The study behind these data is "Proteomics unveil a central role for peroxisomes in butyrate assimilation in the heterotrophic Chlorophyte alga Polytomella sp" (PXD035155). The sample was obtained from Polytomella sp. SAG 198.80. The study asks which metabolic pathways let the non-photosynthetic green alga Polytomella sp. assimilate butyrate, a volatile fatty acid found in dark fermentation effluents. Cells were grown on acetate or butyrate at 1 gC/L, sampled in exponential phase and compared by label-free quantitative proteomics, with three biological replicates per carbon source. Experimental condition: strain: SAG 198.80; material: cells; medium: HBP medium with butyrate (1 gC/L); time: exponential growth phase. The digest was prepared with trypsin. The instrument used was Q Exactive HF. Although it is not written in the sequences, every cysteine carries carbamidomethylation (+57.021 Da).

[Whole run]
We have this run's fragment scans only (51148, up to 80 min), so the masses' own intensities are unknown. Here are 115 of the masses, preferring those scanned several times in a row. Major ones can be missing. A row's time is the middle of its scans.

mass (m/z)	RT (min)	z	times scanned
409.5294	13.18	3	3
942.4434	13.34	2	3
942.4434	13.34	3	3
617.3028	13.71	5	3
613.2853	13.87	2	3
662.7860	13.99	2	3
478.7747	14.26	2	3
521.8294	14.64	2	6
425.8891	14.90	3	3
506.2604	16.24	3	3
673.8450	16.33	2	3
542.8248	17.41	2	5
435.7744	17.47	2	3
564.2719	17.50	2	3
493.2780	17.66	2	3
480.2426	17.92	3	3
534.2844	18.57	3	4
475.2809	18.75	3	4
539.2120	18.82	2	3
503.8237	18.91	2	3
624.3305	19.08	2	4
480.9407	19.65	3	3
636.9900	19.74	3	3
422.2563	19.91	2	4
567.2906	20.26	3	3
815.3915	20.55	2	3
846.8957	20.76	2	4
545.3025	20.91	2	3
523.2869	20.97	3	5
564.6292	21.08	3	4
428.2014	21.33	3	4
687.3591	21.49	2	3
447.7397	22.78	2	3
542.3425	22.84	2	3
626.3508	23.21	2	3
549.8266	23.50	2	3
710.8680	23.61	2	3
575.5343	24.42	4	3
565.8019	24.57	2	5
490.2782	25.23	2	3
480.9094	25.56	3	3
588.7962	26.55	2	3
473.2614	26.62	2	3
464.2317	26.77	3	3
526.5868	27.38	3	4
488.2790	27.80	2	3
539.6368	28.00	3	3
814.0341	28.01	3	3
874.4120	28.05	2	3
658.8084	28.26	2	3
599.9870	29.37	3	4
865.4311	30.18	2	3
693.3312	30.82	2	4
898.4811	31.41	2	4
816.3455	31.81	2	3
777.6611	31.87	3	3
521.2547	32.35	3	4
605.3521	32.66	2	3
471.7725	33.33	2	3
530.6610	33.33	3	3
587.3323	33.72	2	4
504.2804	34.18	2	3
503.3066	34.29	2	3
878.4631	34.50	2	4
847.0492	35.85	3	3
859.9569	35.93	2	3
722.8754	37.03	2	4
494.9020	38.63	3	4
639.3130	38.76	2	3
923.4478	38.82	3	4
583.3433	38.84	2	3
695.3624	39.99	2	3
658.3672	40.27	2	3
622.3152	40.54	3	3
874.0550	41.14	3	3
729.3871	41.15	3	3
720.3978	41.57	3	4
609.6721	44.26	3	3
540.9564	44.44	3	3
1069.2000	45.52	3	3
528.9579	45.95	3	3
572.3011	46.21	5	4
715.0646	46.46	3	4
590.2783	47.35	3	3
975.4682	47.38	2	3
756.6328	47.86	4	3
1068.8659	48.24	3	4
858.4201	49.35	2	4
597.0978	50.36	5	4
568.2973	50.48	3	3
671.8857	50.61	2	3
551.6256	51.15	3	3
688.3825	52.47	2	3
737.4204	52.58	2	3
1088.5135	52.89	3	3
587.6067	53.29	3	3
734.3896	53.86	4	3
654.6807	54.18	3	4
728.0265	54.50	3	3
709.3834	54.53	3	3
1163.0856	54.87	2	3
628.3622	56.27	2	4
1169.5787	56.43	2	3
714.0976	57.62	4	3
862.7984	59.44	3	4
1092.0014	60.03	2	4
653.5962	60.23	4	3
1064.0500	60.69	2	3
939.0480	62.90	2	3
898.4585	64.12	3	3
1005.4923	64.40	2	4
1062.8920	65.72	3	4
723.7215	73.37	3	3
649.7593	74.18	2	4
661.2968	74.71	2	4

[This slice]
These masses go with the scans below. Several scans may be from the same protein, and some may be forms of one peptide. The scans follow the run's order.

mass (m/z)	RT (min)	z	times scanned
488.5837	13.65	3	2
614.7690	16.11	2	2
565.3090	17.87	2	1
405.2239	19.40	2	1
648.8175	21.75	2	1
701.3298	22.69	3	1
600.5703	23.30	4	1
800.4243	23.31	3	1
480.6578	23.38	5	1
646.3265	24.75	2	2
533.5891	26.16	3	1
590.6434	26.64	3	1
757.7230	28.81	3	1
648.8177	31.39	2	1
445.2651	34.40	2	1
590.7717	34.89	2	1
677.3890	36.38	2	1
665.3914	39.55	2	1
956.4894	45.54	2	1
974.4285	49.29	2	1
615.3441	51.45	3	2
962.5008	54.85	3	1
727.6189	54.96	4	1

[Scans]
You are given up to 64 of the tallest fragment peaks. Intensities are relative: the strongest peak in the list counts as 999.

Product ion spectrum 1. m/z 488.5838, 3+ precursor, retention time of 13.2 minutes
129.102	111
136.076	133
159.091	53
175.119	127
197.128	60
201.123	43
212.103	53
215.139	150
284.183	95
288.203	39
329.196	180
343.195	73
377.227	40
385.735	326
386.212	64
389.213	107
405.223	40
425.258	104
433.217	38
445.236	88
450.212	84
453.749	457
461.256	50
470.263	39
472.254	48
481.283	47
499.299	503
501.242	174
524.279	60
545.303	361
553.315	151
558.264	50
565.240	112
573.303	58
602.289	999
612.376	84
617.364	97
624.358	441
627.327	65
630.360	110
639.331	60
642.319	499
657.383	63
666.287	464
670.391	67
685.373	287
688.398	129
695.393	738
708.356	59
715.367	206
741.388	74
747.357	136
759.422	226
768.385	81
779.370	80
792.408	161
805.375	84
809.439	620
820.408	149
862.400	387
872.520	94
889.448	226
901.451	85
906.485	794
Peptide call: RKVDWLTDQM[+15.9949]R (firm)
Protein: RNA helicase (PPAR00522_LOCUS20516, A0A7S0VIB7, Polytomella parva)
Assigned peaks:
129.102	111	?
136.076	133	?
159.091	53	imm(W)
175.119	127	y1
197.128	60	?
201.123	43	?
212.103	53	?
215.139	150	?
284.183	95	?
288.203	39	?
329.196	180	?
343.195	73	b5 2+
377.227	40	?
385.735	326	?
386.212	64	y3-CH4SO
389.213	107	?
405.223	40	?
425.258	104	?
433.217	38	?
445.236	88	?
450.212	84	y3
453.749	457	?
461.256	50	?
470.263	39	?
472.254	48	?
481.283	47	b4-H2O
499.299	503	b4
501.242	174	y4-CH4SO
524.279	60	?
545.303	361	?
553.315	151	?
558.264	50	?
565.240	112	y4
573.303	58	?
602.289	999	y5-CH4SO
612.376	84	?
617.364	97	?
624.358	441	?
627.327	65	?
630.360	110	?
639.331	60	?
642.319	499	?
657.383	63	a5
666.287	464	y5
670.391	67	?
685.373	287	b5
688.398	129	?
695.393	738	?
708.356	59	?
715.367	206	?
741.388	74	?
747.357	136	?
759.422	226	?
768.385	81	?
779.370	80	y6
792.408	161	?
805.375	84	?
809.439	620	?
820.408	149	?
862.400	387	?
872.520	94	?
889.448	226	?
901.451	85	y7-CH4SO
906.485	794	?

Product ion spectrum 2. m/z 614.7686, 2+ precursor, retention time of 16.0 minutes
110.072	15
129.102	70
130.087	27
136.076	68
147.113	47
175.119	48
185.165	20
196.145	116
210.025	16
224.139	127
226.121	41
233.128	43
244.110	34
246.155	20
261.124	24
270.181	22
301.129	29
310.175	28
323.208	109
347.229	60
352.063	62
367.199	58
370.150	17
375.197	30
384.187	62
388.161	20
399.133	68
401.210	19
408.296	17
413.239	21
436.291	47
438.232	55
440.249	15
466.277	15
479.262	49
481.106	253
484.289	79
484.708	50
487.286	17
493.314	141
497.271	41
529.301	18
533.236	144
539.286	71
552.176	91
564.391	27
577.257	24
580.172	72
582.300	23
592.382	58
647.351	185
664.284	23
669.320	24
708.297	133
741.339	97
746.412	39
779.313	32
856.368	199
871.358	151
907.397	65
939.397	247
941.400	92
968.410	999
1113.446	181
Peptide call: YPPYMSDEAR (firm)
Protein: cGMP-dependent protein kinase (PPAR00522_LOCUS3358, A0A7S0USJ8, Polytomella parva)
Assigned peaks:
110.072	15	?
129.102	70	?
130.087	27	?
136.076	68	imm(Y)
147.113	47	?
175.119	48	y1
185.165	20	?
196.145	116	?
210.025	16	?
224.139	127	?
226.121	41	?
233.128	43	a2
244.110	34	?
246.155	20	y2
261.124	24	b2
270.181	22	?
301.129	29	?
310.175	28	?
323.208	109	?
347.229	60	?
352.063	62	?
367.199	58	?
370.150	17	?
375.197	30	y3
384.187	62	?
388.161	20	?
399.133	68	?
401.210	19	?
408.296	17	?
413.239	21	?
436.291	47	?
438.232	55	?
440.249	15	?
466.277	15	?
479.262	49	?
481.106	253	?
484.289	79	?
484.708	50	y8 2+
487.286	17	?
493.314	141	?
497.271	41	?
529.301	18	?
533.236	144	y9 2+
539.286	71	?
552.176	91	?
564.391	27	?
577.257	24	y5
580.172	72	?
582.300	23	?
592.382	58	?
647.351	185	?
664.284	23	?
669.320	24	?
708.297	133	y6
741.339	97	?
746.412	39	?
779.313	32	?
856.368	199	?
871.358	151	y7
907.397	65	?
939.397	247	?
941.400	92	?
968.410	999	y8
1113.446	181	?

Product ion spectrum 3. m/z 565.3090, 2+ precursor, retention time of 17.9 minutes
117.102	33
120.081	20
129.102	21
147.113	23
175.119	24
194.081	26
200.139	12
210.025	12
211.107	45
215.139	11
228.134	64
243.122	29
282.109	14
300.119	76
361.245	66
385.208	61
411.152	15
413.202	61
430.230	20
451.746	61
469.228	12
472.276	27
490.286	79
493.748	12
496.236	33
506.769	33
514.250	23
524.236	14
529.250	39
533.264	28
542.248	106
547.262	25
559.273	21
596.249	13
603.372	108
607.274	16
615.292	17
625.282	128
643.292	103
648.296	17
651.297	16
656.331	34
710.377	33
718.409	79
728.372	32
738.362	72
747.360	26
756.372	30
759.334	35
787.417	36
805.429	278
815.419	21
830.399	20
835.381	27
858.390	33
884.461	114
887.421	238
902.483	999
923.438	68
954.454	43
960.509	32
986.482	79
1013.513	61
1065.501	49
Peptide call: VQPSDIETLK (firm)
Protein: cGMP-dependent protein kinase (PPAR00522_LOCUS3358, A0A7S0USJ8, Polytomella parva)
Assigned peaks:
117.102	33	?
120.081	20	?
129.102	21	y1-H2O
147.113	23	y1
175.119	24	?
194.081	26	?
200.139	12	a2
210.025	12	?
211.107	45	b2-NH3
215.139	11	internal TL
228.134	64	b2
243.122	29	?
282.109	14	internal PSD-H2O
300.119	76	internal PSD
361.245	66	y3
385.208	61	?
411.152	15	?
413.202	61	internal PSDI
430.230	20	?
451.746	61	y8 2+
469.228	12	?
472.276	27	y4-H2O
490.286	79	y4
493.748	12	?
496.236	33	?
506.769	33	y9-H2O 2+
514.250	23	?
524.236	14	?
529.250	39	?
533.264	28	?
542.248	106	internal PSDIE
547.262	25	?
559.273	21	?
596.249	13	?
603.372	108	y5
607.274	16	?
615.292	17	?
625.282	128	?
643.292	103	internal PSDIET
648.296	17	?
651.297	16	?
656.331	34	?
710.377	33	?
718.409	79	?
728.372	32	?
738.362	72	?
747.360	26	?
756.372	30	?
759.334	35	?
787.417	36	y7-H2O
805.429	278	y7
815.419	21	?
830.399	20	?
835.381	27	?
858.390	33	?
884.461	114	?
887.421	238	?
902.483	999	y8
923.438	68	?
954.454	43	?
960.509	32	?
986.482	79	?
1013.513	61	y9-NH3
1065.501	49	?

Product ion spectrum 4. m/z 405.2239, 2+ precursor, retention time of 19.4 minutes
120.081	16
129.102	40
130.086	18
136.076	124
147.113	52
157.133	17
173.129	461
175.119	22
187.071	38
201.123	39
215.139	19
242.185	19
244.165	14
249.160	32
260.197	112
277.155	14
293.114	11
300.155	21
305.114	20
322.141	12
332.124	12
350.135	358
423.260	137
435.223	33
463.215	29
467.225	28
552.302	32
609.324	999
Peptide call: SLGEYLK (firm)
Protein: RNA helicase (PPAR00522_LOCUS20516, A0A7S0VIB7, Polytomella parva)
Assigned peaks:
120.081	16	?
129.102	40	y1-H2O
130.086	18	y1-NH3
136.076	124	imm(Y)
147.113	52	y1
157.133	17	?
173.129	461	a2
175.119	22	?
187.071	38	internal GE
201.123	39	b2
215.139	19	?
242.185	19	y2-H2O
244.165	14	?
249.160	32	internal YL-CO
260.197	112	y2
277.155	14	internal YL
293.114	11	internal EY
300.155	21	internal LGE
305.114	20	?
322.141	12	?
332.124	12	internal GEY-H2O
350.135	358	internal GEY
423.260	137	y3
435.223	33	?
463.215	29	internal LGEY
467.225	28	?
552.302	32	y4
609.324	999	y5

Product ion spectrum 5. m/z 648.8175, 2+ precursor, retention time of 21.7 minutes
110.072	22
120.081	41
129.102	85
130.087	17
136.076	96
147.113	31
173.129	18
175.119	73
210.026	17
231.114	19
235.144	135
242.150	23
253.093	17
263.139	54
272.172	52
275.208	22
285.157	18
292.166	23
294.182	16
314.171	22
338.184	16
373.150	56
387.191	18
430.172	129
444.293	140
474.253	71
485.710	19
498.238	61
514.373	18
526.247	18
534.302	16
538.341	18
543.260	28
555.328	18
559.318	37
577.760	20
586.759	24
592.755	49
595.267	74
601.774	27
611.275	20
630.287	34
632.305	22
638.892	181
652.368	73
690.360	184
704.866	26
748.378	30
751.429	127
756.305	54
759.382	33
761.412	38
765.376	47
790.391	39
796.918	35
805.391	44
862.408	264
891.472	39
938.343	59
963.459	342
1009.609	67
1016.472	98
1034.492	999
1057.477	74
Peptide call: YVATGDMDGVIR (firm)
Protein: NLE domain-containing protein (PPAR00522_LOCUS13612, A0A7S0YIW1, Polytomella parva)
Assigned peaks:
110.072	22	?
120.081	41	?
129.102	85	?
130.087	17	?
136.076	96	imm(Y)
147.113	31	?
173.129	18	?
175.119	73	y1
210.026	17	?
231.114	19	?
235.144	135	a2
242.150	23	?
253.093	17	?
263.139	54	b2
272.172	52	?
275.208	22	?
285.157	18	?
292.166	23	?
294.182	16	?
314.171	22	?
338.184	16	?
373.150	56	?
387.191	18	?
430.172	129	?
444.293	140	y4
474.253	71	?
485.710	19	?
498.238	61	?
514.373	18	?
526.247	18	?
534.302	16	?
538.341	18	?
543.260	28	?
555.328	18	?
559.318	37	y5
577.760	20	?
586.759	24	?
592.755	49	?
595.267	74	?
601.774	27	?
611.275	20	?
630.287	34	?
632.305	22	?
638.892	181	?
652.368	73	?
690.360	184	y6
704.866	26	?
748.378	30	?
751.429	127	?
756.305	54	?
759.382	33	?
761.412	38	?
765.376	47	?
790.391	39	?
796.918	35	?
805.391	44	y7
862.408	264	y8
891.472	39	?
938.343	59	?
963.459	342	y9
1009.609	67	?
1016.472	98	?
1034.492	999	y10
1057.477	74	?

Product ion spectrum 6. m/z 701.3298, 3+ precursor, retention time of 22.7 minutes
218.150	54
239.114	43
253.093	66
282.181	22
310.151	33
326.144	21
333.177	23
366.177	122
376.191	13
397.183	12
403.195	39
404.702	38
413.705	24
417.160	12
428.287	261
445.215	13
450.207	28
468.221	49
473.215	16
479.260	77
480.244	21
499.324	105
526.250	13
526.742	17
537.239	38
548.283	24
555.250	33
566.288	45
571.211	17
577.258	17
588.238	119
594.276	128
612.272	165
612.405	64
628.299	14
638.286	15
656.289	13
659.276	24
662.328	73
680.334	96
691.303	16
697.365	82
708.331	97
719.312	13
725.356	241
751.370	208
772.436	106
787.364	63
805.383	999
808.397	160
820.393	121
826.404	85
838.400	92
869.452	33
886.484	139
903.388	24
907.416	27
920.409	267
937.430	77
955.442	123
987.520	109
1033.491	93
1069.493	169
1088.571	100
Peptide call: THASASGLTENLDPNNFDAK (firm)
Protein: RNA helicase (PPAR00522_LOCUS20516, A0A7S0VIB7, Polytomella parva)
Assigned peaks:
218.150	54	y2
239.114	43	b2
253.093	66	?
282.181	22	?
310.151	33	b3
326.144	21	internal PNN
333.177	23	y3
366.177	122	?
376.191	13	?
397.183	12	b4
403.195	39	y7 2+
404.702	38	b9-H2O 2+
413.705	24	b9 2+
417.160	12	?
428.287	261	?
445.215	13	?
450.207	28	b5-H2O
468.221	49	b5
473.215	16	internal PNNF
479.260	77	?
480.244	21	y4
499.324	105	?
526.250	13	?
526.742	17	?
537.239	38	b6-H2O
548.283	24	?
555.250	33	b6
566.288	45	?
571.211	17	?
577.258	17	y5-NH3
588.238	119	internal PNNFD
594.276	128	?
612.272	165	b7
612.405	64	?
628.299	14	?
638.286	15	?
656.289	13	?
659.276	24	internal PNNFDA
662.328	73	?
680.334	96	?
691.303	16	y6-NH3
697.365	82	a8
708.331	97	y6
719.312	13	?
725.356	241	b8
751.370	208	?
772.436	106	?
787.364	63	y7-H2O
805.383	999	y7
808.397	160	b9-H2O
820.393	121	?
826.404	85	b9
838.400	92	?
869.452	33	?
886.484	139	?
903.388	24	y8-NH3
907.416	27	?
920.409	267	y8
937.430	77	b10-H2O
955.442	123	b10
987.520	109	?
1033.491	93	y9
1069.493	169	b11
1088.571	100	?

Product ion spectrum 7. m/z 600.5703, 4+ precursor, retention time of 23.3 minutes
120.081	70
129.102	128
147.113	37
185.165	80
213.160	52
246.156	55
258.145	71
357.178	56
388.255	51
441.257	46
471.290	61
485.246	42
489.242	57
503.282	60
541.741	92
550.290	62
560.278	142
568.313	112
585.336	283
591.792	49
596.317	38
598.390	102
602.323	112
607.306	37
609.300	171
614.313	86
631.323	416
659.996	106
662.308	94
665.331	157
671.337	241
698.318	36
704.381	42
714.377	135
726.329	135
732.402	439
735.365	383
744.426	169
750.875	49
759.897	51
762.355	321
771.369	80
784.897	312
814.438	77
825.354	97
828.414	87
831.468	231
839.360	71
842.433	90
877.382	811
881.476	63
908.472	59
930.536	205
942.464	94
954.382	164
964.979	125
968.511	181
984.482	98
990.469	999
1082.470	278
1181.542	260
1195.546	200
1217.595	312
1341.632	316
Peptide call: KGTAINFVVKEDESHLQDIQK (firm)
Protein: RNA helicase (PPAR00522_LOCUS20516, A0A7S0VIB7, Polytomella parva)
Assigned peaks:
120.081	70	imm(F)
129.102	128	y1-H2O
147.113	37	y1
185.165	80	?
213.160	52	?
246.156	55	?
258.145	71	y2-NH3
357.178	56	internal LQD
388.255	51	y3
441.257	46	?
471.290	61	b5
485.246	42	?
489.242	57	?
503.282	60	y4
541.741	92	?
550.290	62	?
560.278	142	?
568.313	112	b6-NH3
585.336	283	b6
591.792	49	?
596.317	38	prec-NH3 4+
598.390	102	?
602.323	112	?
607.306	37	?
609.300	171	?
614.313	86	y5-NH3
631.323	416	?
659.996	106	?
662.308	94	y11-H2O 2+
665.331	157	?
671.337	241	b18 3+
698.318	36	?
704.381	42	?
714.377	135	?
726.329	135	?
732.402	439	b7
735.365	383	y12 2+
744.426	169	y6
750.875	49	b14-H2O 2+
759.897	51	b14 2+
762.355	321	?
771.369	80	?
784.897	312	y13 2+
814.438	77	b8-NH3
825.354	97	?
828.414	87	b15 2+
831.468	231	b8
839.360	71	?
842.433	90	?
877.382	811	?
881.476	63	y7
908.472	59	?
930.536	205	b9
942.464	94	?
954.382	164	?
964.979	125	y16 2+
968.511	181	y8
984.482	98	?
990.469	999	?
1082.470	278	?
1181.542	260	?
1195.546	200	y10-NH3
1217.595	312	?
1341.632	316	y11

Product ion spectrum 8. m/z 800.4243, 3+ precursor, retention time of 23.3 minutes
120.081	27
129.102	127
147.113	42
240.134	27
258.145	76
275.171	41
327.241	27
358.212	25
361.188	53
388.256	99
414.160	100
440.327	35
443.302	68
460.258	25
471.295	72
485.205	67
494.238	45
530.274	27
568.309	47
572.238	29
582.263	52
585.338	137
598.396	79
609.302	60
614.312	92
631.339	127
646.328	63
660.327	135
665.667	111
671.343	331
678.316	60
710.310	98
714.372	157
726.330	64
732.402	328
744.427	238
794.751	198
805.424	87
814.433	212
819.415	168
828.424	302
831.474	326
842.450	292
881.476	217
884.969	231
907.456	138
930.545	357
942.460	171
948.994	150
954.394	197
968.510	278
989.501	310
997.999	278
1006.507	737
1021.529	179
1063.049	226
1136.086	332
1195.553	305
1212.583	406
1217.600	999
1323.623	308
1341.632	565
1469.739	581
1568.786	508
The same neutral mass as scan 7, at another charge and at about the same time. Recurring here: scan 7's b9, b15 2+, y1, y3, y6, y7, y8 and y11.
Peptide call: KGTAINFVVKEDESHLQDIQK (firm)
Protein: RNA helicase (PPAR00522_LOCUS20516, A0A7S0VIB7, Polytomella parva)
Assigned peaks:
120.081	27	imm(F)
129.102	127	y1-H2O
147.113	42	y1
240.134	27	?
258.145	76	y2-NH3
275.171	41	y2
327.241	27	internal VVK
358.212	25	b4
361.188	53	internal NFV
388.256	99	y3
414.160	100	?
440.327	35	?
443.302	68	?
460.258	25	internal NFVV
471.295	72	b5
485.205	67	?
494.238	45	internal HLQD
530.274	27	?
568.309	47	b6-NH3
572.238	29	?
582.263	52	?
585.338	137	b6
598.396	79	?
609.302	60	?
614.312	92	y5-NH3
631.339	127	y5
646.328	63	?
660.327	135	?
665.667	111	?
671.343	331	?
678.316	60	?
710.310	98	?
714.372	157	?
726.330	64	?
732.402	328	b7
744.427	238	y6
794.751	198	prec-NH3 3+
805.424	87	?
814.433	212	b8-NH3
819.415	168	b15-H2O 2+
828.424	302	b15 2+
831.474	326	b8
842.450	292	?
881.476	217	y7
884.969	231	b16 2+
907.456	138	?
930.545	357	b9
942.460	171	?
948.994	150	b17 2+
954.394	197	?
968.510	278	y8
989.501	310	?
997.999	278	b18-NH3 2+
1006.507	737	b18 2+
1021.529	179	y17 2+
1063.049	226	b19 2+
1136.086	332	y20 2+
1195.553	305	y10-NH3
1212.583	406	y10
1217.600	999	?
1323.623	308	y11-H2O
1341.632	565	y11
1469.739	581	y12
1568.786	508	y13

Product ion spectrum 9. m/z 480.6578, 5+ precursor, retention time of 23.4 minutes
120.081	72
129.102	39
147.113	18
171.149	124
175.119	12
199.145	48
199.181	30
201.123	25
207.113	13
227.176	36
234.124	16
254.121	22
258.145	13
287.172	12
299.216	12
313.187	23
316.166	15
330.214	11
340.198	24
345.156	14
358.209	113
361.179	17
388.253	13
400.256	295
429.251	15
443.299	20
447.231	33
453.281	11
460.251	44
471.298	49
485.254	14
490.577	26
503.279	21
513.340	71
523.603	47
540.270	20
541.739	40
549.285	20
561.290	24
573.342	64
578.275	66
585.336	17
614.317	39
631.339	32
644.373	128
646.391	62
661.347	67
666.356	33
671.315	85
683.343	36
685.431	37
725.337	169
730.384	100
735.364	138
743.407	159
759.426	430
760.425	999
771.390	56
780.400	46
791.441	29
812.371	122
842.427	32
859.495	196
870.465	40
Same neutral mass as scan 7, at another charge and at about the same time. Recurring here: scan 7's b5, b6, y1, y3, y4 and y12 2+.
Peptide call: KGTAINFVVKEDESHLQDIQK (firm)
Protein: RNA helicase (PPAR00522_LOCUS20516, A0A7S0VIB7, Polytomella parva)
Assigned peaks:
120.081	72	imm(F)
129.102	39	y1-H2O
147.113	18	y1
171.149	124	?
175.119	12	?
199.145	48	?
199.181	30	?
201.123	25	?
207.113	13	?
227.176	36	?
234.124	16	?
254.121	22	?
258.145	13	y2-NH3
287.172	12	b3
299.216	12	?
313.187	23	?
316.166	15	?
330.214	11	a4
340.198	24	b4-H2O
345.156	14	?
358.209	113	b4
361.179	17	?
388.253	13	y3
400.256	295	?
429.251	15	?
443.299	20	a5
447.231	33	?
453.281	11	b5-H2O
460.251	44	?
471.298	49	b5
485.254	14	?
490.577	26	y12 3+
503.279	21	y4
513.340	71	?
523.603	47	y13 3+
540.270	20	y9-H2O 2+
541.739	40	?
549.285	20	y9 2+
561.290	24	?
573.342	64	?
578.275	66	?
585.336	17	b6
614.317	39	y5-NH3
631.339	32	y5
644.373	128	?
646.391	62	?
661.347	67	?
666.356	33	?
671.315	85	y11 2+
683.343	36	?
685.431	37	?
725.337	169	?
730.384	100	?
735.364	138	y12 2+
743.407	159	?
759.426	430	?
760.425	999	?
771.390	56	?
780.400	46	?
791.441	29	?
812.371	122	?
842.427	32	?
859.495	196	?
870.465	40	?

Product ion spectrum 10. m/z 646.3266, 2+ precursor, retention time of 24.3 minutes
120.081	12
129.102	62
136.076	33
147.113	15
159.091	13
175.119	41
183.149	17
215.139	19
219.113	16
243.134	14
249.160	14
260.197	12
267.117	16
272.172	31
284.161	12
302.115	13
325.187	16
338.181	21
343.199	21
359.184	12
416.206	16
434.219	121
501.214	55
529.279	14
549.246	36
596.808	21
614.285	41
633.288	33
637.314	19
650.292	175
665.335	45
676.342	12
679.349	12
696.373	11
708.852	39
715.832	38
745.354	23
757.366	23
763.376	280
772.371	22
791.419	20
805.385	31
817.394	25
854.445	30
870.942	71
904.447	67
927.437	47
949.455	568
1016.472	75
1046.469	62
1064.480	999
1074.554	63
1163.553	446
Peptide call: KVDWLTDQMR (firm)
Protein: RNA helicase (PPAR00522_LOCUS20516, A0A7S0VIB7, Polytomella parva)
Assigned peaks:
120.081	12	?
129.102	62	?
136.076	33	?
147.113	15	?
159.091	13	imm(W)
175.119	41	y1
183.149	17	?
215.139	19	internal LT
219.113	16	?
243.134	14	?
249.160	14	?
260.197	12	?
267.117	16	?
272.172	31	?
284.161	12	?
302.115	13	internal DW
325.187	16	b3-H2O
338.181	21	?
343.199	21	b3
359.184	12	?
416.206	16	y3-H2O
434.219	121	y3
501.214	55	?
529.279	14	b4
549.246	36	y4
596.808	21	?
614.285	41	?
633.288	33	?
637.314	19	prec-H2O 2+
650.292	175	y5
665.335	45	?
676.342	12	?
679.349	12	?
696.373	11	?
708.852	39	?
715.832	38	?
745.354	23	?
757.366	23	?
763.376	280	y6
772.371	22	?
791.419	20	?
805.385	31	?
817.394	25	?
854.445	30	?
870.942	71	?
904.447	67	?
927.437	47	?
949.455	568	y7
1016.472	75	?
1046.469	62	y8-H2O
1064.480	999	y8
1074.554	63	?
1163.553	446	y9

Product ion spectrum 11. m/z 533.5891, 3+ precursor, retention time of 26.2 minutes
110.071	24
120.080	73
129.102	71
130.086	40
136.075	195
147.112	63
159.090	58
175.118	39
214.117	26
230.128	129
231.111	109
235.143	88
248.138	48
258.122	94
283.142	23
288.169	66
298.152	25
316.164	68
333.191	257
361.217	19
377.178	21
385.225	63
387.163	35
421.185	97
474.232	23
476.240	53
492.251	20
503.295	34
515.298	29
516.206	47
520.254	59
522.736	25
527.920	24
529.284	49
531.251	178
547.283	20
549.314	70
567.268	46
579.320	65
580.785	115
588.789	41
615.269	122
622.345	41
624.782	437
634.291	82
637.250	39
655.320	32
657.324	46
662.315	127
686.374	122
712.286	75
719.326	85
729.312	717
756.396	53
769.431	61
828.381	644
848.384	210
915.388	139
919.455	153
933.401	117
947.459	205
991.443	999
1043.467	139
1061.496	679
Peptide call: QFYVNVERDDWK (firm)
Protein: RNA helicase (PPAR00522_LOCUS20516, A0A7S0VIB7, Polytomella parva)
Assigned peaks:
110.071	24	?
120.080	73	imm(F)
129.102	71	y1-H2O
130.086	40	y1-NH3
136.075	195	imm(Y)
147.112	63	y1
159.090	58	imm(W)
175.118	39	?
214.117	26	internal VN
230.128	129	?
231.111	109	?
235.143	88	?
248.138	48	a2
258.122	94	b2-H2O
283.142	23	?
288.169	66	?
298.152	25	?
316.164	68	y2-NH3
333.191	257	y2
361.217	19	?
377.178	21	internal YVN
385.225	63	?
387.163	35	internal RDD
421.185	97	b3-H2O
474.232	23	y7 2+
476.240	53	?
492.251	20	?
503.295	34	?
515.298	29	?
516.206	47	internal ERDD
520.254	59	b4-H2O
522.736	25	y8-NH3 2+
527.920	24	?
529.284	49	?
531.251	178	y8 2+
547.283	20	?
549.314	70	?
567.268	46	b9-H2O 2+
579.320	65	?
580.785	115	y9 2+
588.789	41	?
615.269	122	?
622.345	41	?
624.782	437	b10-H2O 2+
634.291	82	b5-H2O
637.250	39	?
655.320	32	?
657.324	46	?
662.315	127	y10 2+
686.374	122	?
712.286	75	?
719.326	85	?
729.312	717	?
756.396	53	?
769.431	61	?
828.381	644	?
848.384	210	y6
915.388	139	?
919.455	153	?
933.401	117	?
947.459	205	y7
991.443	999	?
1043.467	139	?
1061.496	679	y8

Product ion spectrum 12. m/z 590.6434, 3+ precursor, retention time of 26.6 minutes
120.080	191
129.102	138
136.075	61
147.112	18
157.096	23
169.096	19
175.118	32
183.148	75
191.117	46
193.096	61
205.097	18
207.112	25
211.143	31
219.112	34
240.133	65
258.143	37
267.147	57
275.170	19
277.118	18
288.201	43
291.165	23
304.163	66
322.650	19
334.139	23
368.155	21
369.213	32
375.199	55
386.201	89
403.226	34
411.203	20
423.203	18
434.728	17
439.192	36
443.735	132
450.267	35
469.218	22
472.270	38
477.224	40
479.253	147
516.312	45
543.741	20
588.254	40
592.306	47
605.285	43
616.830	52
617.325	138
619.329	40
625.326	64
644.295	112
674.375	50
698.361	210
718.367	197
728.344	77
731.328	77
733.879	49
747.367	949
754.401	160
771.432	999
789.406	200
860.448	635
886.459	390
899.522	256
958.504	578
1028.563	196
Peptide call: GVFAYGFEKPSAIQQK (firm)
Protein: RNA helicase (PPAR00522_LOCUS20516, A0A7S0VIB7, Polytomella parva)
Assigned peaks:
120.080	191	imm(F)
129.102	138	a2
136.075	61	imm(Y)
147.112	18	y1
157.096	23	b2
169.096	19	?
175.118	32	?
183.148	75	?
191.117	46	?
193.096	61	?
205.097	18	?
207.112	25	?
211.143	31	?
219.112	34	?
240.133	65	?
258.143	37	y2-NH3
267.147	57	?
275.170	19	y2
277.118	18	?
288.201	43	?
291.165	23	?
304.163	66	b3
322.650	19	?
334.139	23	internal GFE
368.155	21	internal YGF
369.213	32	internal PSAI
375.199	55	b4
386.201	89	y3-NH3
403.226	34	y3
411.203	20	?
423.203	18	?
434.728	17	?
439.192	36	internal FAYG
443.735	132	?
450.267	35	y8 2+
469.218	22	?
472.270	38	?
477.224	40	?
479.253	147	?
516.312	45	y4
543.741	20	?
588.254	40	?
592.306	47	?
605.285	43	?
616.830	52	y11 2+
617.325	138	?
619.329	40	?
625.326	64	internal PSAIQQ
644.295	112	?
674.375	50	y6
698.361	210	y12 2+
718.367	197	?
728.344	77	?
731.328	77	?
733.879	49	y13 2+
747.367	949	?
754.401	160	y7-NH3
771.432	999	y7
789.406	200	?
860.448	635	?
886.459	390	?
899.522	256	y8
958.504	578	?
1028.563	196	y9

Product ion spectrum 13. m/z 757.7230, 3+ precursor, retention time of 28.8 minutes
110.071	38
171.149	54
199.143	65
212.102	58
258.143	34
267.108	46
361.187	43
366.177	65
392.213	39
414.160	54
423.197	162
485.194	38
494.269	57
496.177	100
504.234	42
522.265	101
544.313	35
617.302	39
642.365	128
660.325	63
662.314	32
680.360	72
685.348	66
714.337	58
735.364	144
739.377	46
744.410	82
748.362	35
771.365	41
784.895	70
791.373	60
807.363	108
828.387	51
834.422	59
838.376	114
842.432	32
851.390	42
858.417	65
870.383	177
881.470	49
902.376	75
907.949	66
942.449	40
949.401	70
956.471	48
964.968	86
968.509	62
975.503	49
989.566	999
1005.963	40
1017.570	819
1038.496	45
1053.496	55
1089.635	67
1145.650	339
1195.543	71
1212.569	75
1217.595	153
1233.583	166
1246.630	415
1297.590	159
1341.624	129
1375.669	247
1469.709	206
Against scan 8, the neutral mass is about 128.10 Da lighter. The peaks in common include scan 8's y6, y7, y8, y10, y11 and y12. Shifted by that mass, divided by the ion's charge: that scan's b18 2+ to 942.449 (b17 2+ here).
Peptide call: GTAINFVVKEDESHLQDIQK (good)
Protein: RNA helicase (PPAR00522_LOCUS20516, A0A7S0VIB7, Polytomella parva)
Assigned peaks:
110.071	38	imm(H)
171.149	54	?
199.143	65	?
212.102	58	b3-H2O
258.143	34	y2-NH3
267.108	46	?
361.187	43	?
366.177	65	?
392.213	39	?
414.160	54	?
423.197	162	?
485.194	38	?
494.269	57	?
496.177	100	?
504.234	42	?
522.265	101	?
544.313	35	?
617.302	39	?
642.365	128	?
660.325	63	?
662.314	32	y11-H2O 2+
680.360	72	?
685.348	66	b7-H2O
714.337	58	?
735.364	144	y12 2+
739.377	46	?
744.410	82	y6
748.362	35	?
771.365	41	?
784.895	70	y13 2+
791.373	60	?
807.363	108	?
828.387	51	?
834.422	59	y14 2+
838.376	114	?
842.432	32	?
851.390	42	?
858.417	65	?
870.383	177	?
881.470	49	y7
902.376	75	?
907.949	66	y15 2+
942.449	40	b17 2+
949.401	70	?
956.471	48	y16-NH3 2+
964.968	86	y16 2+
968.509	62	y8
975.503	49	?
989.566	999	?
1005.963	40	?
1017.570	819	?
1038.496	45	?
1053.496	55	?
1089.635	67	?
1145.650	339	?
1195.543	71	y10-NH3
1212.569	75	y10
1217.595	153	?
1233.583	166	?
1246.630	415	?
1297.590	159	?
1341.624	129	y11
1375.669	247	?
1469.709	206	y12

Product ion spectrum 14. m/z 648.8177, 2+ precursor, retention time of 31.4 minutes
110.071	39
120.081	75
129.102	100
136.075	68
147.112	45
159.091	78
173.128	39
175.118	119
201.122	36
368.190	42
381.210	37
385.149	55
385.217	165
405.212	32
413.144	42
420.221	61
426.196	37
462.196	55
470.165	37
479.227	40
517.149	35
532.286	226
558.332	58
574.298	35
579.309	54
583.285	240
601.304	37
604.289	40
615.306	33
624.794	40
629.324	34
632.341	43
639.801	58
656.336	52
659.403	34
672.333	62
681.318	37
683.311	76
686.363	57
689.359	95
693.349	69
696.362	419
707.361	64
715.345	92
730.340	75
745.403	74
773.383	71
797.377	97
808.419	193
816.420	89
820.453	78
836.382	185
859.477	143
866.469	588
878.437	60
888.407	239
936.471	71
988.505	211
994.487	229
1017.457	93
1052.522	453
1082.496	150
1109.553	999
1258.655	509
Peptide call: WGGEGLLYSASR at M+1 (good)
Protein: NLE domain-containing protein (PPAR00522_LOCUS13612, A0A7S0YIW1, Polytomella parva)
Assigned peaks:
110.071	39	?
120.081	75	?
129.102	100	?
136.075	68	imm(Y)
147.112	45	?
159.091	78	imm(W)
173.128	39	?
175.118	119	y1
201.122	36	?
368.190	42	?
381.210	37	?
385.149	55	?
385.217	165	?
405.212	32	?
413.144	42	?
420.221	61	y4
426.196	37	?
462.196	55	?
470.165	37	?
479.227	40	?
517.149	35	?
532.286	226	?
558.332	58	?
574.298	35	?
579.309	54	?
583.285	240	y5
601.304	37	?
604.289	40	?
615.306	33	?
624.794	40	?
629.324	34	?
632.341	43	?
639.801	58	prec-NH3 2+
656.336	52	?
659.403	34	?
672.333	62	?
681.318	37	?
683.311	76	?
686.363	57	?
689.359	95	?
693.349	69	?
696.362	419	y6
707.361	64	?
715.345	92	?
730.340	75	?
745.403	74	?
773.383	71	?
797.377	97	?
808.419	193	?
816.420	89	?
820.453	78	?
836.382	185	?
859.477	143	?
866.469	588	y8
878.437	60	?
888.407	239	?
936.471	71	?
988.505	211	?
994.487	229	?
1017.457	93	?
1052.522	453	y10
1082.496	150	?
1109.553	999	y11
1258.655	509	?

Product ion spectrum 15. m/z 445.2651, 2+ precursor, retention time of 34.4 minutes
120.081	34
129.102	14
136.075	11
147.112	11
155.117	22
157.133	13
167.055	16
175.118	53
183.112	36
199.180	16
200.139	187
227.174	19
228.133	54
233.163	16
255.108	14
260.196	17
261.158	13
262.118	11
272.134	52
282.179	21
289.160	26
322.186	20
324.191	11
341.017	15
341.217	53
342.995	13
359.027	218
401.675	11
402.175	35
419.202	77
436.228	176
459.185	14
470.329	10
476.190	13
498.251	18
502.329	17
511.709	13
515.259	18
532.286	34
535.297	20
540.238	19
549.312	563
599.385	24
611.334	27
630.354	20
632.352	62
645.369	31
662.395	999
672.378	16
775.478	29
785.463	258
Peptide call: NLLLFNR (firm)
Protein: cGMP-dependent protein kinase (PPAR00522_LOCUS3358, A0A7S0USJ8, Polytomella parva)
Assigned peaks:
120.081	34	imm(F)
129.102	14	?
136.075	11	?
147.112	11	?
155.117	22	?
157.133	13	?
167.055	16	?
175.118	53	y1
183.112	36	?
199.180	16	internal LL-CO
200.139	187	a2
227.174	19	internal LL
228.133	54	b2
233.163	16	internal LF-CO
255.108	14	?
260.196	17	?
261.158	13	internal LF
262.118	11	internal FN
272.134	52	y2-NH3
282.179	21	?
289.160	26	y2
322.186	20	?
324.191	11	b3-NH3
341.017	15	?
341.217	53	b3
342.995	13	?
359.027	218	?
401.675	11	?
402.175	35	?
419.202	77	y3-NH3
436.228	176	y3
459.185	14	?
470.329	10	?
476.190	13	?
498.251	18	?
502.329	17	?
511.709	13	?
515.259	18	?
532.286	34	y4-NH3
535.297	20	?
540.238	19	?
549.312	563	y4
599.385	24	?
611.334	27	?
630.354	20	?
632.352	62	?
645.369	31	y5-NH3
662.395	999	y5
672.378	16	?
775.478	29	y6
785.463	258	?

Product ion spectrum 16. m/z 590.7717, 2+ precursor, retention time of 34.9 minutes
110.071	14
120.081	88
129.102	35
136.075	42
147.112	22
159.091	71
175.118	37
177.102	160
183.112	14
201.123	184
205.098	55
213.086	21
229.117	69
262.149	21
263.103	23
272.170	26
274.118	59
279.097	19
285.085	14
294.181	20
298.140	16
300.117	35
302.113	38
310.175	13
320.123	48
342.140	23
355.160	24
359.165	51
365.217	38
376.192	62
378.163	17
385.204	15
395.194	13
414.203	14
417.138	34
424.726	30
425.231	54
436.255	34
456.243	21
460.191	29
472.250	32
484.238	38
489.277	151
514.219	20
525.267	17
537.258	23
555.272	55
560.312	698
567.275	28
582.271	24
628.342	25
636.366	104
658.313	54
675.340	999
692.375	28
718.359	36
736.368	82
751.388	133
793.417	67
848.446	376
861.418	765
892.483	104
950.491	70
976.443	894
Peptide call: GFDWDALNSR (firm)
Protein: cGMP-dependent protein kinase (PPAR00522_LOCUS3358, A0A7S0USJ8, Polytomella parva)
Assigned peaks:
110.071	14	?
120.081	88	imm(F)
129.102	35	?
136.075	42	?
147.112	22	?
159.091	71	imm(W)
175.118	37	y1
177.102	160	a2
183.112	14	?
201.123	184	?
205.098	55	b2
213.086	21	?
229.117	69	?
262.149	21	y2
263.103	23	internal FD
272.170	26	?
274.118	59	?
279.097	19	?
285.085	14	?
294.181	20	?
298.140	16	?
300.117	35	?
302.113	38	b3-H2O
310.175	13	?
320.123	48	b3
342.140	23	?
355.160	24	?
359.165	51	y3-NH3
365.217	38	?
376.192	62	y3
378.163	17	?
385.204	15	?
395.194	13	?
414.203	14	?
417.138	34	internal DWD
424.726	30	?
425.231	54	?
436.255	34	?
456.243	21	?
460.191	29	?
472.250	32	y4-NH3
484.238	38	?
489.277	151	y4
514.219	20	?
525.267	17	?
537.258	23	?
555.272	55	?
560.312	698	y5
567.275	28	?
582.271	24	?
628.342	25	?
636.366	104	?
658.313	54	y6-NH3
675.340	999	y6
692.375	28	?
718.359	36	?
736.368	82	?
751.388	133	?
793.417	67	?
848.446	376	?
861.418	765	y7
892.483	104	?
950.491	70	?
976.443	894	y8
Likely also present: DITPDSLAAFK [z=2] - 147.112: y1, 229.117: b2, 294.181: y2, 365.217: y3, 436.255: y4, 636.366: y6, 848.446: y8

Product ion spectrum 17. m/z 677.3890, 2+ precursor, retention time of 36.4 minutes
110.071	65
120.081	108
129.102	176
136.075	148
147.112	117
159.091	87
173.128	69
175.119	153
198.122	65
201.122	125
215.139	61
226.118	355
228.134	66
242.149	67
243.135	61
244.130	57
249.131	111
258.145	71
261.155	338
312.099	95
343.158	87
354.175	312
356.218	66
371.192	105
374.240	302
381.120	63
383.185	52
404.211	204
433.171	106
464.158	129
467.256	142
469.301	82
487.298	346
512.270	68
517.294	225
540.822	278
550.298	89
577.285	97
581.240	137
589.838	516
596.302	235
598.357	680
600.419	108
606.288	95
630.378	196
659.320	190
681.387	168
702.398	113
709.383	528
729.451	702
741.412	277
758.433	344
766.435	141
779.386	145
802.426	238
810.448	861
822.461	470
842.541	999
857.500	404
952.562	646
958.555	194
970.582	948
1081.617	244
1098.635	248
Peptide call: ASPQQLELLLNK (firm)
Protein: NLE domain-containing protein (PPAR00522_LOCUS13612, A0A7S0YIW1, Polytomella parva)
Assigned peaks:
110.071	65	?
120.081	108	?
129.102	176	y1-H2O
136.075	148	?
147.112	117	y1
159.091	87	?
173.128	69	?
175.119	153	?
198.122	65	?
201.122	125	?
215.139	61	?
226.118	355	?
228.134	66	a3
242.149	67	?
243.135	61	?
244.130	57	y2-NH3
249.131	111	?
258.145	71	?
261.155	338	y2
312.099	95	?
343.158	87	?
354.175	312	internal PQQ
356.218	66	y6-H2O 2+
371.192	105	internal QLE
374.240	302	y3
381.120	63	?
383.185	52	?
404.211	204	?
433.171	106	?
464.158	129	?
467.256	142	?
469.301	82	internal LELL
487.298	346	?
512.270	68	?
517.294	225	?
540.822	278	y9-H2O 2+
550.298	89	?
577.285	97	?
581.240	137	?
589.838	516	y10-NH3 2+
596.302	235	internal PQQLE
598.357	680	y10 2+
600.419	108	y5
606.288	95	?
630.378	196	?
659.320	190	?
681.387	168	?
702.398	113	?
709.383	528	internal PQQLEL
729.451	702	y6
741.412	277	?
758.433	344	?
766.435	141	?
779.386	145	?
802.426	238	?
810.448	861	?
822.461	470	?
842.541	999	y7
857.500	404	?
952.562	646	?
958.555	194	?
970.582	948	y8
1081.617	244	y9-NH3
1098.635	248	y9

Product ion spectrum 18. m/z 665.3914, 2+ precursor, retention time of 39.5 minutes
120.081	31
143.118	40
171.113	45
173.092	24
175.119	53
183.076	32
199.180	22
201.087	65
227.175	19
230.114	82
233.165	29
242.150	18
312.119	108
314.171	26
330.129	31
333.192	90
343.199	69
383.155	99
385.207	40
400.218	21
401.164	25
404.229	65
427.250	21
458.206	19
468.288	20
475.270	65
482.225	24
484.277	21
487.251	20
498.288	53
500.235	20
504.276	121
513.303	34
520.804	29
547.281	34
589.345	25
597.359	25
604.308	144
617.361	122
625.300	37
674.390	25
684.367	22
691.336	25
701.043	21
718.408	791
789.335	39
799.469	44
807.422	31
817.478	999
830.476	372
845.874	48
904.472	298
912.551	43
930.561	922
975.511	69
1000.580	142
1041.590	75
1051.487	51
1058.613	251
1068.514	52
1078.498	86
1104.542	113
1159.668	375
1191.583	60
Peptide call: AVTQLVTLTLDR (firm)
Protein: cGMP-dependent protein kinase (PPAR00522_LOCUS3358, A0A7S0USJ8, Polytomella parva)
Assigned peaks:
120.081	31	?
143.118	40	a2
171.113	45	b2
173.092	24	?
175.119	53	y1
183.076	32	?
199.180	22	?
201.087	65	?
227.175	19	?
230.114	82	internal TQ
233.165	29	?
242.150	18	internal QL
312.119	108	?
314.171	26	?
330.129	31	?
333.192	90	?
343.199	69	internal TQL
383.155	99	?
385.207	40	?
400.218	21	b4
401.164	25	?
404.229	65	?
427.250	21	?
458.206	19	?
468.288	20	?
475.270	65	?
482.225	24	?
484.277	21	?
487.251	20	y4-NH3
498.288	53	?
500.235	20	?
504.276	121	y4
513.303	34	b5
520.804	29	y9-H2O 2+
547.281	34	?
589.345	25	?
597.359	25	?
604.308	144	?
617.361	122	y5
625.300	37	?
674.390	25	?
684.367	22	?
691.336	25	?
701.043	21	?
718.408	791	y6
789.335	39	?
799.469	44	y7-H2O
807.422	31	?
817.478	999	y7
830.476	372	?
845.874	48	?
904.472	298	?
912.551	43	y8-H2O
930.561	922	y8
975.511	69	?
1000.580	142	?
1041.590	75	y9-NH3
1051.487	51	?
1058.613	251	y9
1068.514	52	?
1078.498	86	?
1104.542	113	?
1159.668	375	y10
1191.583	60	?
Likely also present: EAEAVLIEAAWK [z=2] - 201.087: b2, 330.129: b3, 333.192: y2, 401.164: b4, 404.229: y3, 500.235: b5, 604.308: y5, 830.476: y7, 1000.580: y9

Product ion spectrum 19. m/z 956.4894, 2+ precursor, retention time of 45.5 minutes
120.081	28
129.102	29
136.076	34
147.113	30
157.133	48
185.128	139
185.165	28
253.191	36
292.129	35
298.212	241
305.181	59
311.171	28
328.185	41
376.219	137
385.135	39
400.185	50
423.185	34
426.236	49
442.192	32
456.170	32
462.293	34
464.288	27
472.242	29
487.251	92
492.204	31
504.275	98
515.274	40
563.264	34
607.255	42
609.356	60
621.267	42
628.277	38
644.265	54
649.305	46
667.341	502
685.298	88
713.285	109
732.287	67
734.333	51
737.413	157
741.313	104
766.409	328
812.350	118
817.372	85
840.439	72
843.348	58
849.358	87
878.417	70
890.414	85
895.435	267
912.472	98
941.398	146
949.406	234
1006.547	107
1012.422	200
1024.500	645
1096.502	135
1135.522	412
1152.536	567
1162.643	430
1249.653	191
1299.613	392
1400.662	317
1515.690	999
Peptide call: ALLVDTFQEEVYQAGTK (firm)
Protein: cGMP-dependent protein kinase (PPAR00522_LOCUS3358, A0A7S0USJ8, Polytomella parva)
Assigned peaks:
120.081	28	imm(F)
129.102	29	y1-H2O
136.076	34	imm(Y)
147.113	30	y1
157.133	48	a2
185.128	139	b2
185.165	28	?
253.191	36	?
292.129	35	internal YQ
298.212	241	b3
305.181	59	y3
311.171	28	?
328.185	41	internal LVD
376.219	137	y4
385.135	39	?
400.185	50	?
423.185	34	?
426.236	49	?
442.192	32	?
456.170	32	?
462.293	34	?
464.288	27	?
472.242	29	?
487.251	92	y5-NH3
492.204	31	internal DTFQ
504.275	98	y5
515.274	40	?
563.264	34	?
607.255	42	?
609.356	60	?
621.267	42	?
628.277	38	?
644.265	54	?
649.305	46	?
667.341	502	y6
685.298	88	?
713.285	109	?
732.287	67	?
734.333	51	?
737.413	157	?
741.313	104	?
766.409	328	y7
812.350	118	?
817.372	85	?
840.439	72	?
843.348	58	?
849.358	87	?
878.417	70	y8-NH3
890.414	85	?
895.435	267	y8
912.472	98	?
941.398	146	?
949.406	234	?
1006.547	107	?
1012.422	200	?
1024.500	645	y9
1096.502	135	?
1135.522	412	y10-NH3
1152.536	567	y10
1162.643	430	?
1249.653	191	?
1299.613	392	y11
1400.662	317	y12
1515.690	999	y13

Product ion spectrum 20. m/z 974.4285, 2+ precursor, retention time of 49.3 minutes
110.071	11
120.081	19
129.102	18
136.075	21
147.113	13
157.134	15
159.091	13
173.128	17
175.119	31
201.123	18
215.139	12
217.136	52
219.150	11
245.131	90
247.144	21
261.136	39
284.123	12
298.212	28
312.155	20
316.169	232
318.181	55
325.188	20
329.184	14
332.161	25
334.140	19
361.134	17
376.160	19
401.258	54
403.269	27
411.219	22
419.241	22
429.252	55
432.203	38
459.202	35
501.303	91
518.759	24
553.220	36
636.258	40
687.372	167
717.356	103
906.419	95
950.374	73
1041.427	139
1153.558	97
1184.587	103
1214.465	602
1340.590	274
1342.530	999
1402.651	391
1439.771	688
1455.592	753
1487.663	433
Peptide call: TSGDVFGEISLMYDCPR at M+1 (tentative)
Protein: cGMP-dependent protein kinase (PPAR00522_LOCUS3358, A0A7S0USJ8, Polytomella parva), if the peptide is right
Assigned peaks:
110.071	11	?
120.081	19	imm(F)
129.102	18	?
136.075	21	imm(Y)
147.113	13	?
157.134	15	?
159.091	13	?
173.128	17	?
175.119	31	y1
201.123	18	?
215.139	12	?
217.136	52	?
219.150	11	?
245.131	90	?
247.144	21	?
261.136	39	?
284.123	12	?
298.212	28	?
312.155	20	?
316.169	232	?
318.181	55	?
325.188	20	?
329.184	14	?
332.161	25	?
334.140	19	?
361.134	17	b4
376.160	19	?
401.258	54	?
403.269	27	?
411.219	22	?
419.241	22	?
429.252	55	?
432.203	38	y3
459.202	35	?
501.303	91	?
518.759	24	?
553.220	36	?
636.258	40	?
687.372	167	?
717.356	103	?
906.419	95	b9
950.374	73	?
1041.427	139	?
1153.558	97	?
1184.587	103	?
1214.465	602	?
1340.590	274	y11
1342.530	999	?
1402.651	391	?
1439.771	688	?
1455.592	753	?
1487.663	433	y12

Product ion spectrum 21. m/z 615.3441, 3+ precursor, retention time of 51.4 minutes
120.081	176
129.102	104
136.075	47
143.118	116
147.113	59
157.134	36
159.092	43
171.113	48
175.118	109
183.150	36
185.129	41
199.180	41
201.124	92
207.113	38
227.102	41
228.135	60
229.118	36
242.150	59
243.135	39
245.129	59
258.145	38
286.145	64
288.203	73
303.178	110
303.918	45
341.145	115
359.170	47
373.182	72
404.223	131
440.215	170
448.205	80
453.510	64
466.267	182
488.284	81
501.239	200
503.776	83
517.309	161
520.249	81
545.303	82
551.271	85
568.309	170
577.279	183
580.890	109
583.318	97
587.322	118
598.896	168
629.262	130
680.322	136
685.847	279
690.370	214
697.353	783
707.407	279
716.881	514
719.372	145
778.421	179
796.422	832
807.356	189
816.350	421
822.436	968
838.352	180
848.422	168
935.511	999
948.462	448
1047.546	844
Peptide call: DLKPENVLIDLQGYVK (firm)
Protein: cGMP-dependent protein kinase (PPAR00522_LOCUS3358, A0A7S0USJ8, Polytomella parva)
Assigned peaks:
120.081	176	?
129.102	104	y1-H2O
136.075	47	imm(Y)
143.118	116	?
147.113	59	y1
157.134	36	?
159.092	43	?
171.113	48	?
175.118	109	?
183.150	36	?
185.129	41	?
199.180	41	?
201.124	92	a2
207.113	38	?
227.102	41	internal PE
228.135	60	?
229.118	36	b2
242.150	59	internal LQ
243.135	39	?
245.129	59	?
258.145	38	?
286.145	64	?
288.203	73	?
303.178	110	?
303.918	45	?
341.145	115	internal PEN
359.170	47	?
373.182	72	?
404.223	131	?
440.215	170	internal PENV
448.205	80	?
453.510	64	?
466.267	182	y4
488.284	81	?
501.239	200	?
503.776	83	?
517.309	161	?
520.249	81	?
545.303	82	?
551.271	85	?
568.309	170	?
577.279	183	?
580.890	109	?
583.318	97	b5
587.322	118	?
598.896	168	?
629.262	130	?
680.322	136	b6-NH3
685.847	279	?
690.370	214	?
697.353	783	b6
707.407	279	y6
716.881	514	?
719.372	145	?
778.421	179	b7-H2O
796.422	832	b7
807.356	189	?
816.350	421	?
822.436	968	y7
838.352	180	?
848.422	168	?
935.511	999	y8
948.462	448	?
1047.546	844	?

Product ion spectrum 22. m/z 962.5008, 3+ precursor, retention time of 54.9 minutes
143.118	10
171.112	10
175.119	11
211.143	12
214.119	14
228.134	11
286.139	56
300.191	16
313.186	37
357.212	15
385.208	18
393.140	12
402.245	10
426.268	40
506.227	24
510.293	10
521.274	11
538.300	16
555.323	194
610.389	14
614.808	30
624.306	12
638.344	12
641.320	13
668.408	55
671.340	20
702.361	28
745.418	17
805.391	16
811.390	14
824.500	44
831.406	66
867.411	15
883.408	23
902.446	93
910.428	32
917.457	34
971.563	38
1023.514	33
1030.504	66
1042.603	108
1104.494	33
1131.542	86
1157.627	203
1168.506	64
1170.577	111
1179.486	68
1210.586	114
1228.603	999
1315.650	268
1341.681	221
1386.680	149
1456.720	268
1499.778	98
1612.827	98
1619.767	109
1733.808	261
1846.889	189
Peptide call: GIDVQQVSLVINYDLPTQAENYLHR (firm)
Protein: RNA helicase (PPAR00522_LOCUS20516, A0A7S0VIB7, Polytomella parva)
Assigned peaks:
143.118	10	a2
171.112	10	b2
175.119	11	y1
211.143	12	internal LP
214.119	14	?
228.134	11	internal VQ
286.139	56	b3
300.191	16	internal VSL
313.186	37	?
357.212	15	a4
385.208	18	b4
393.140	12	internal NYD
402.245	10	?
426.268	40	?
506.227	24	?
510.293	10	?
521.274	11	?
538.300	16	?
555.323	194	?
610.389	14	?
614.808	30	y10 2+
624.306	12	b6-NH3
638.344	12	?
641.320	13	b6
668.408	55	?
671.340	20	y11 2+
702.361	28	y5
745.418	17	?
805.391	16	?
811.390	14	?
824.500	44	?
831.406	66	y6
867.411	15	y14 2+
883.408	23	?
902.446	93	y7
910.428	32	?
917.457	34	?
971.563	38	?
1023.514	33	?
1030.504	66	y8
1042.603	108	?
1104.494	33	?
1131.542	86	y9
1157.627	203	?
1168.506	64	?
1170.577	111	?
1179.486	68	?
1210.586	114	y10-H2O
1228.603	999	y10
1315.650	268	?
1341.681	221	y11
1386.680	149	?
1456.720	268	y12
1499.778	98	?
1612.827	98	?
1619.767	109	y13
1733.808	261	y14
1846.889	189	y15

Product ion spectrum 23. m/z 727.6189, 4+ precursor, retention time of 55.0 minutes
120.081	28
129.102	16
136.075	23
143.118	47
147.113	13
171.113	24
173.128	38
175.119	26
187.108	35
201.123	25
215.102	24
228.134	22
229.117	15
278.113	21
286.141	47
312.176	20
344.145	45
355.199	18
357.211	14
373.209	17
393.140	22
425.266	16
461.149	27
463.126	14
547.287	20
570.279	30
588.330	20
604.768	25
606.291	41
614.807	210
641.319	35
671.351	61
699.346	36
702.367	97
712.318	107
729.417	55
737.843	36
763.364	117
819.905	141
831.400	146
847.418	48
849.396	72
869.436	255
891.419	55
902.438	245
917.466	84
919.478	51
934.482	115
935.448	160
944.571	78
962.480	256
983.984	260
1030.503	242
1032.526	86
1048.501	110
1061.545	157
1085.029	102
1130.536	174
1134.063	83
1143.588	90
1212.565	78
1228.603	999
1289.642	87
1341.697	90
Peptide call: none found

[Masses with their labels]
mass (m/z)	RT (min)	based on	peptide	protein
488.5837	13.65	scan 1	RKVDWLTDQM[+15.9949]R	RNA helicase (A0A7S0VIB7)
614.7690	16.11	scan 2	YPPYMSDEAR	cGMP-dependent protein kinase (A0A7S0USJ8)
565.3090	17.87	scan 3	VQPSDIETLK	cGMP-dependent protein kinase (A0A7S0USJ8)
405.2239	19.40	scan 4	SLGEYLK	RNA helicase (A0A7S0VIB7)
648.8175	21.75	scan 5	YVATGDMDGVIR	NLE domain-containing protein (A0A7S0YIW1)
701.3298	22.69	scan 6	THASASGLTENLDPNNFDAK	RNA helicase (A0A7S0VIB7)
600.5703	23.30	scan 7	KGTAINFVVKEDESHLQDIQK	RNA helicase (A0A7S0VIB7)
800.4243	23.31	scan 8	KGTAINFVVKEDESHLQDIQK	RNA helicase (A0A7S0VIB7)
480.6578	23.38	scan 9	KGTAINFVVKEDESHLQDIQK	RNA helicase (A0A7S0VIB7)
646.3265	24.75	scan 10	KVDWLTDQMR	RNA helicase (A0A7S0VIB7)
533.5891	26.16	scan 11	QFYVNVERDDWK	RNA helicase (A0A7S0VIB7)
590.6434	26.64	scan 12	GVFAYGFEKPSAIQQK	RNA helicase (A0A7S0VIB7)
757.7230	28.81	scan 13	GTAINFVVKEDESHLQDIQK	RNA helicase (A0A7S0VIB7)
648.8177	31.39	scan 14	WGGEGLLYSASR at M+1	NLE domain-containing protein (A0A7S0YIW1)
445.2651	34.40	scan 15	NLLLFNR	cGMP-dependent protein kinase (A0A7S0USJ8)
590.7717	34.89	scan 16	GFDWDALNSR	cGMP-dependent protein kinase (A0A7S0USJ8)
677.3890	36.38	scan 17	ASPQQLELLLNK	NLE domain-containing protein (A0A7S0YIW1)
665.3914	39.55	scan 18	AVTQLVTLTLDR	cGMP-dependent protein kinase (A0A7S0USJ8)
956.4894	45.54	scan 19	ALLVDTFQEEVYQAGTK	cGMP-dependent protein kinase (A0A7S0USJ8)
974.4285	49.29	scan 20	TSGDVFGEISLMYDCPR at M+1 (uncertain)	cGMP-dependent protein kinase (A0A7S0USJ8), if the peptide is right
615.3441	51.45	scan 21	DLKPENVLIDLQGYVK	cGMP-dependent protein kinase (A0A7S0USJ8)
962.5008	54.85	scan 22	GIDVQQVSLVINYDLPTQAENYLHR	RNA helicase (A0A7S0VIB7)
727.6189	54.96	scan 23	not assigned	-

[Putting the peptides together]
- Scans 1, 4, 6, 7, 8, 9, 10, 11, 12, 13 and 22: 9 peptides of RNA helicase (PPAR00522_LOCUS20516, A0A7S0VIB7, Polytomella parva). These scans cover residues 10-29, 63-78, 139-145, 264-275, 299-309, 351-375 and 385-405 of its 422 residues.
- Scans 2, 3, 15, 16, 18, 19 and 21: 7 peptides of cGMP-dependent protein kinase (PPAR00522_LOCUS3358, A0A7S0USJ8, Polytomella parva). These scans cover residues 49-58, 63-69, 201-217, 271-282, 535-550, 633-642 and 675-684 of its 732 residues. Scan 20 may belong here too.
- Scans 5, 14 and 17: 3 peptides of NLE domain-containing protein (PPAR00522_LOCUS13612, A0A7S0YIW1, Polytomella parva). These scans cover residues 68-79, 218-229 and 301-312 of its 504 residues.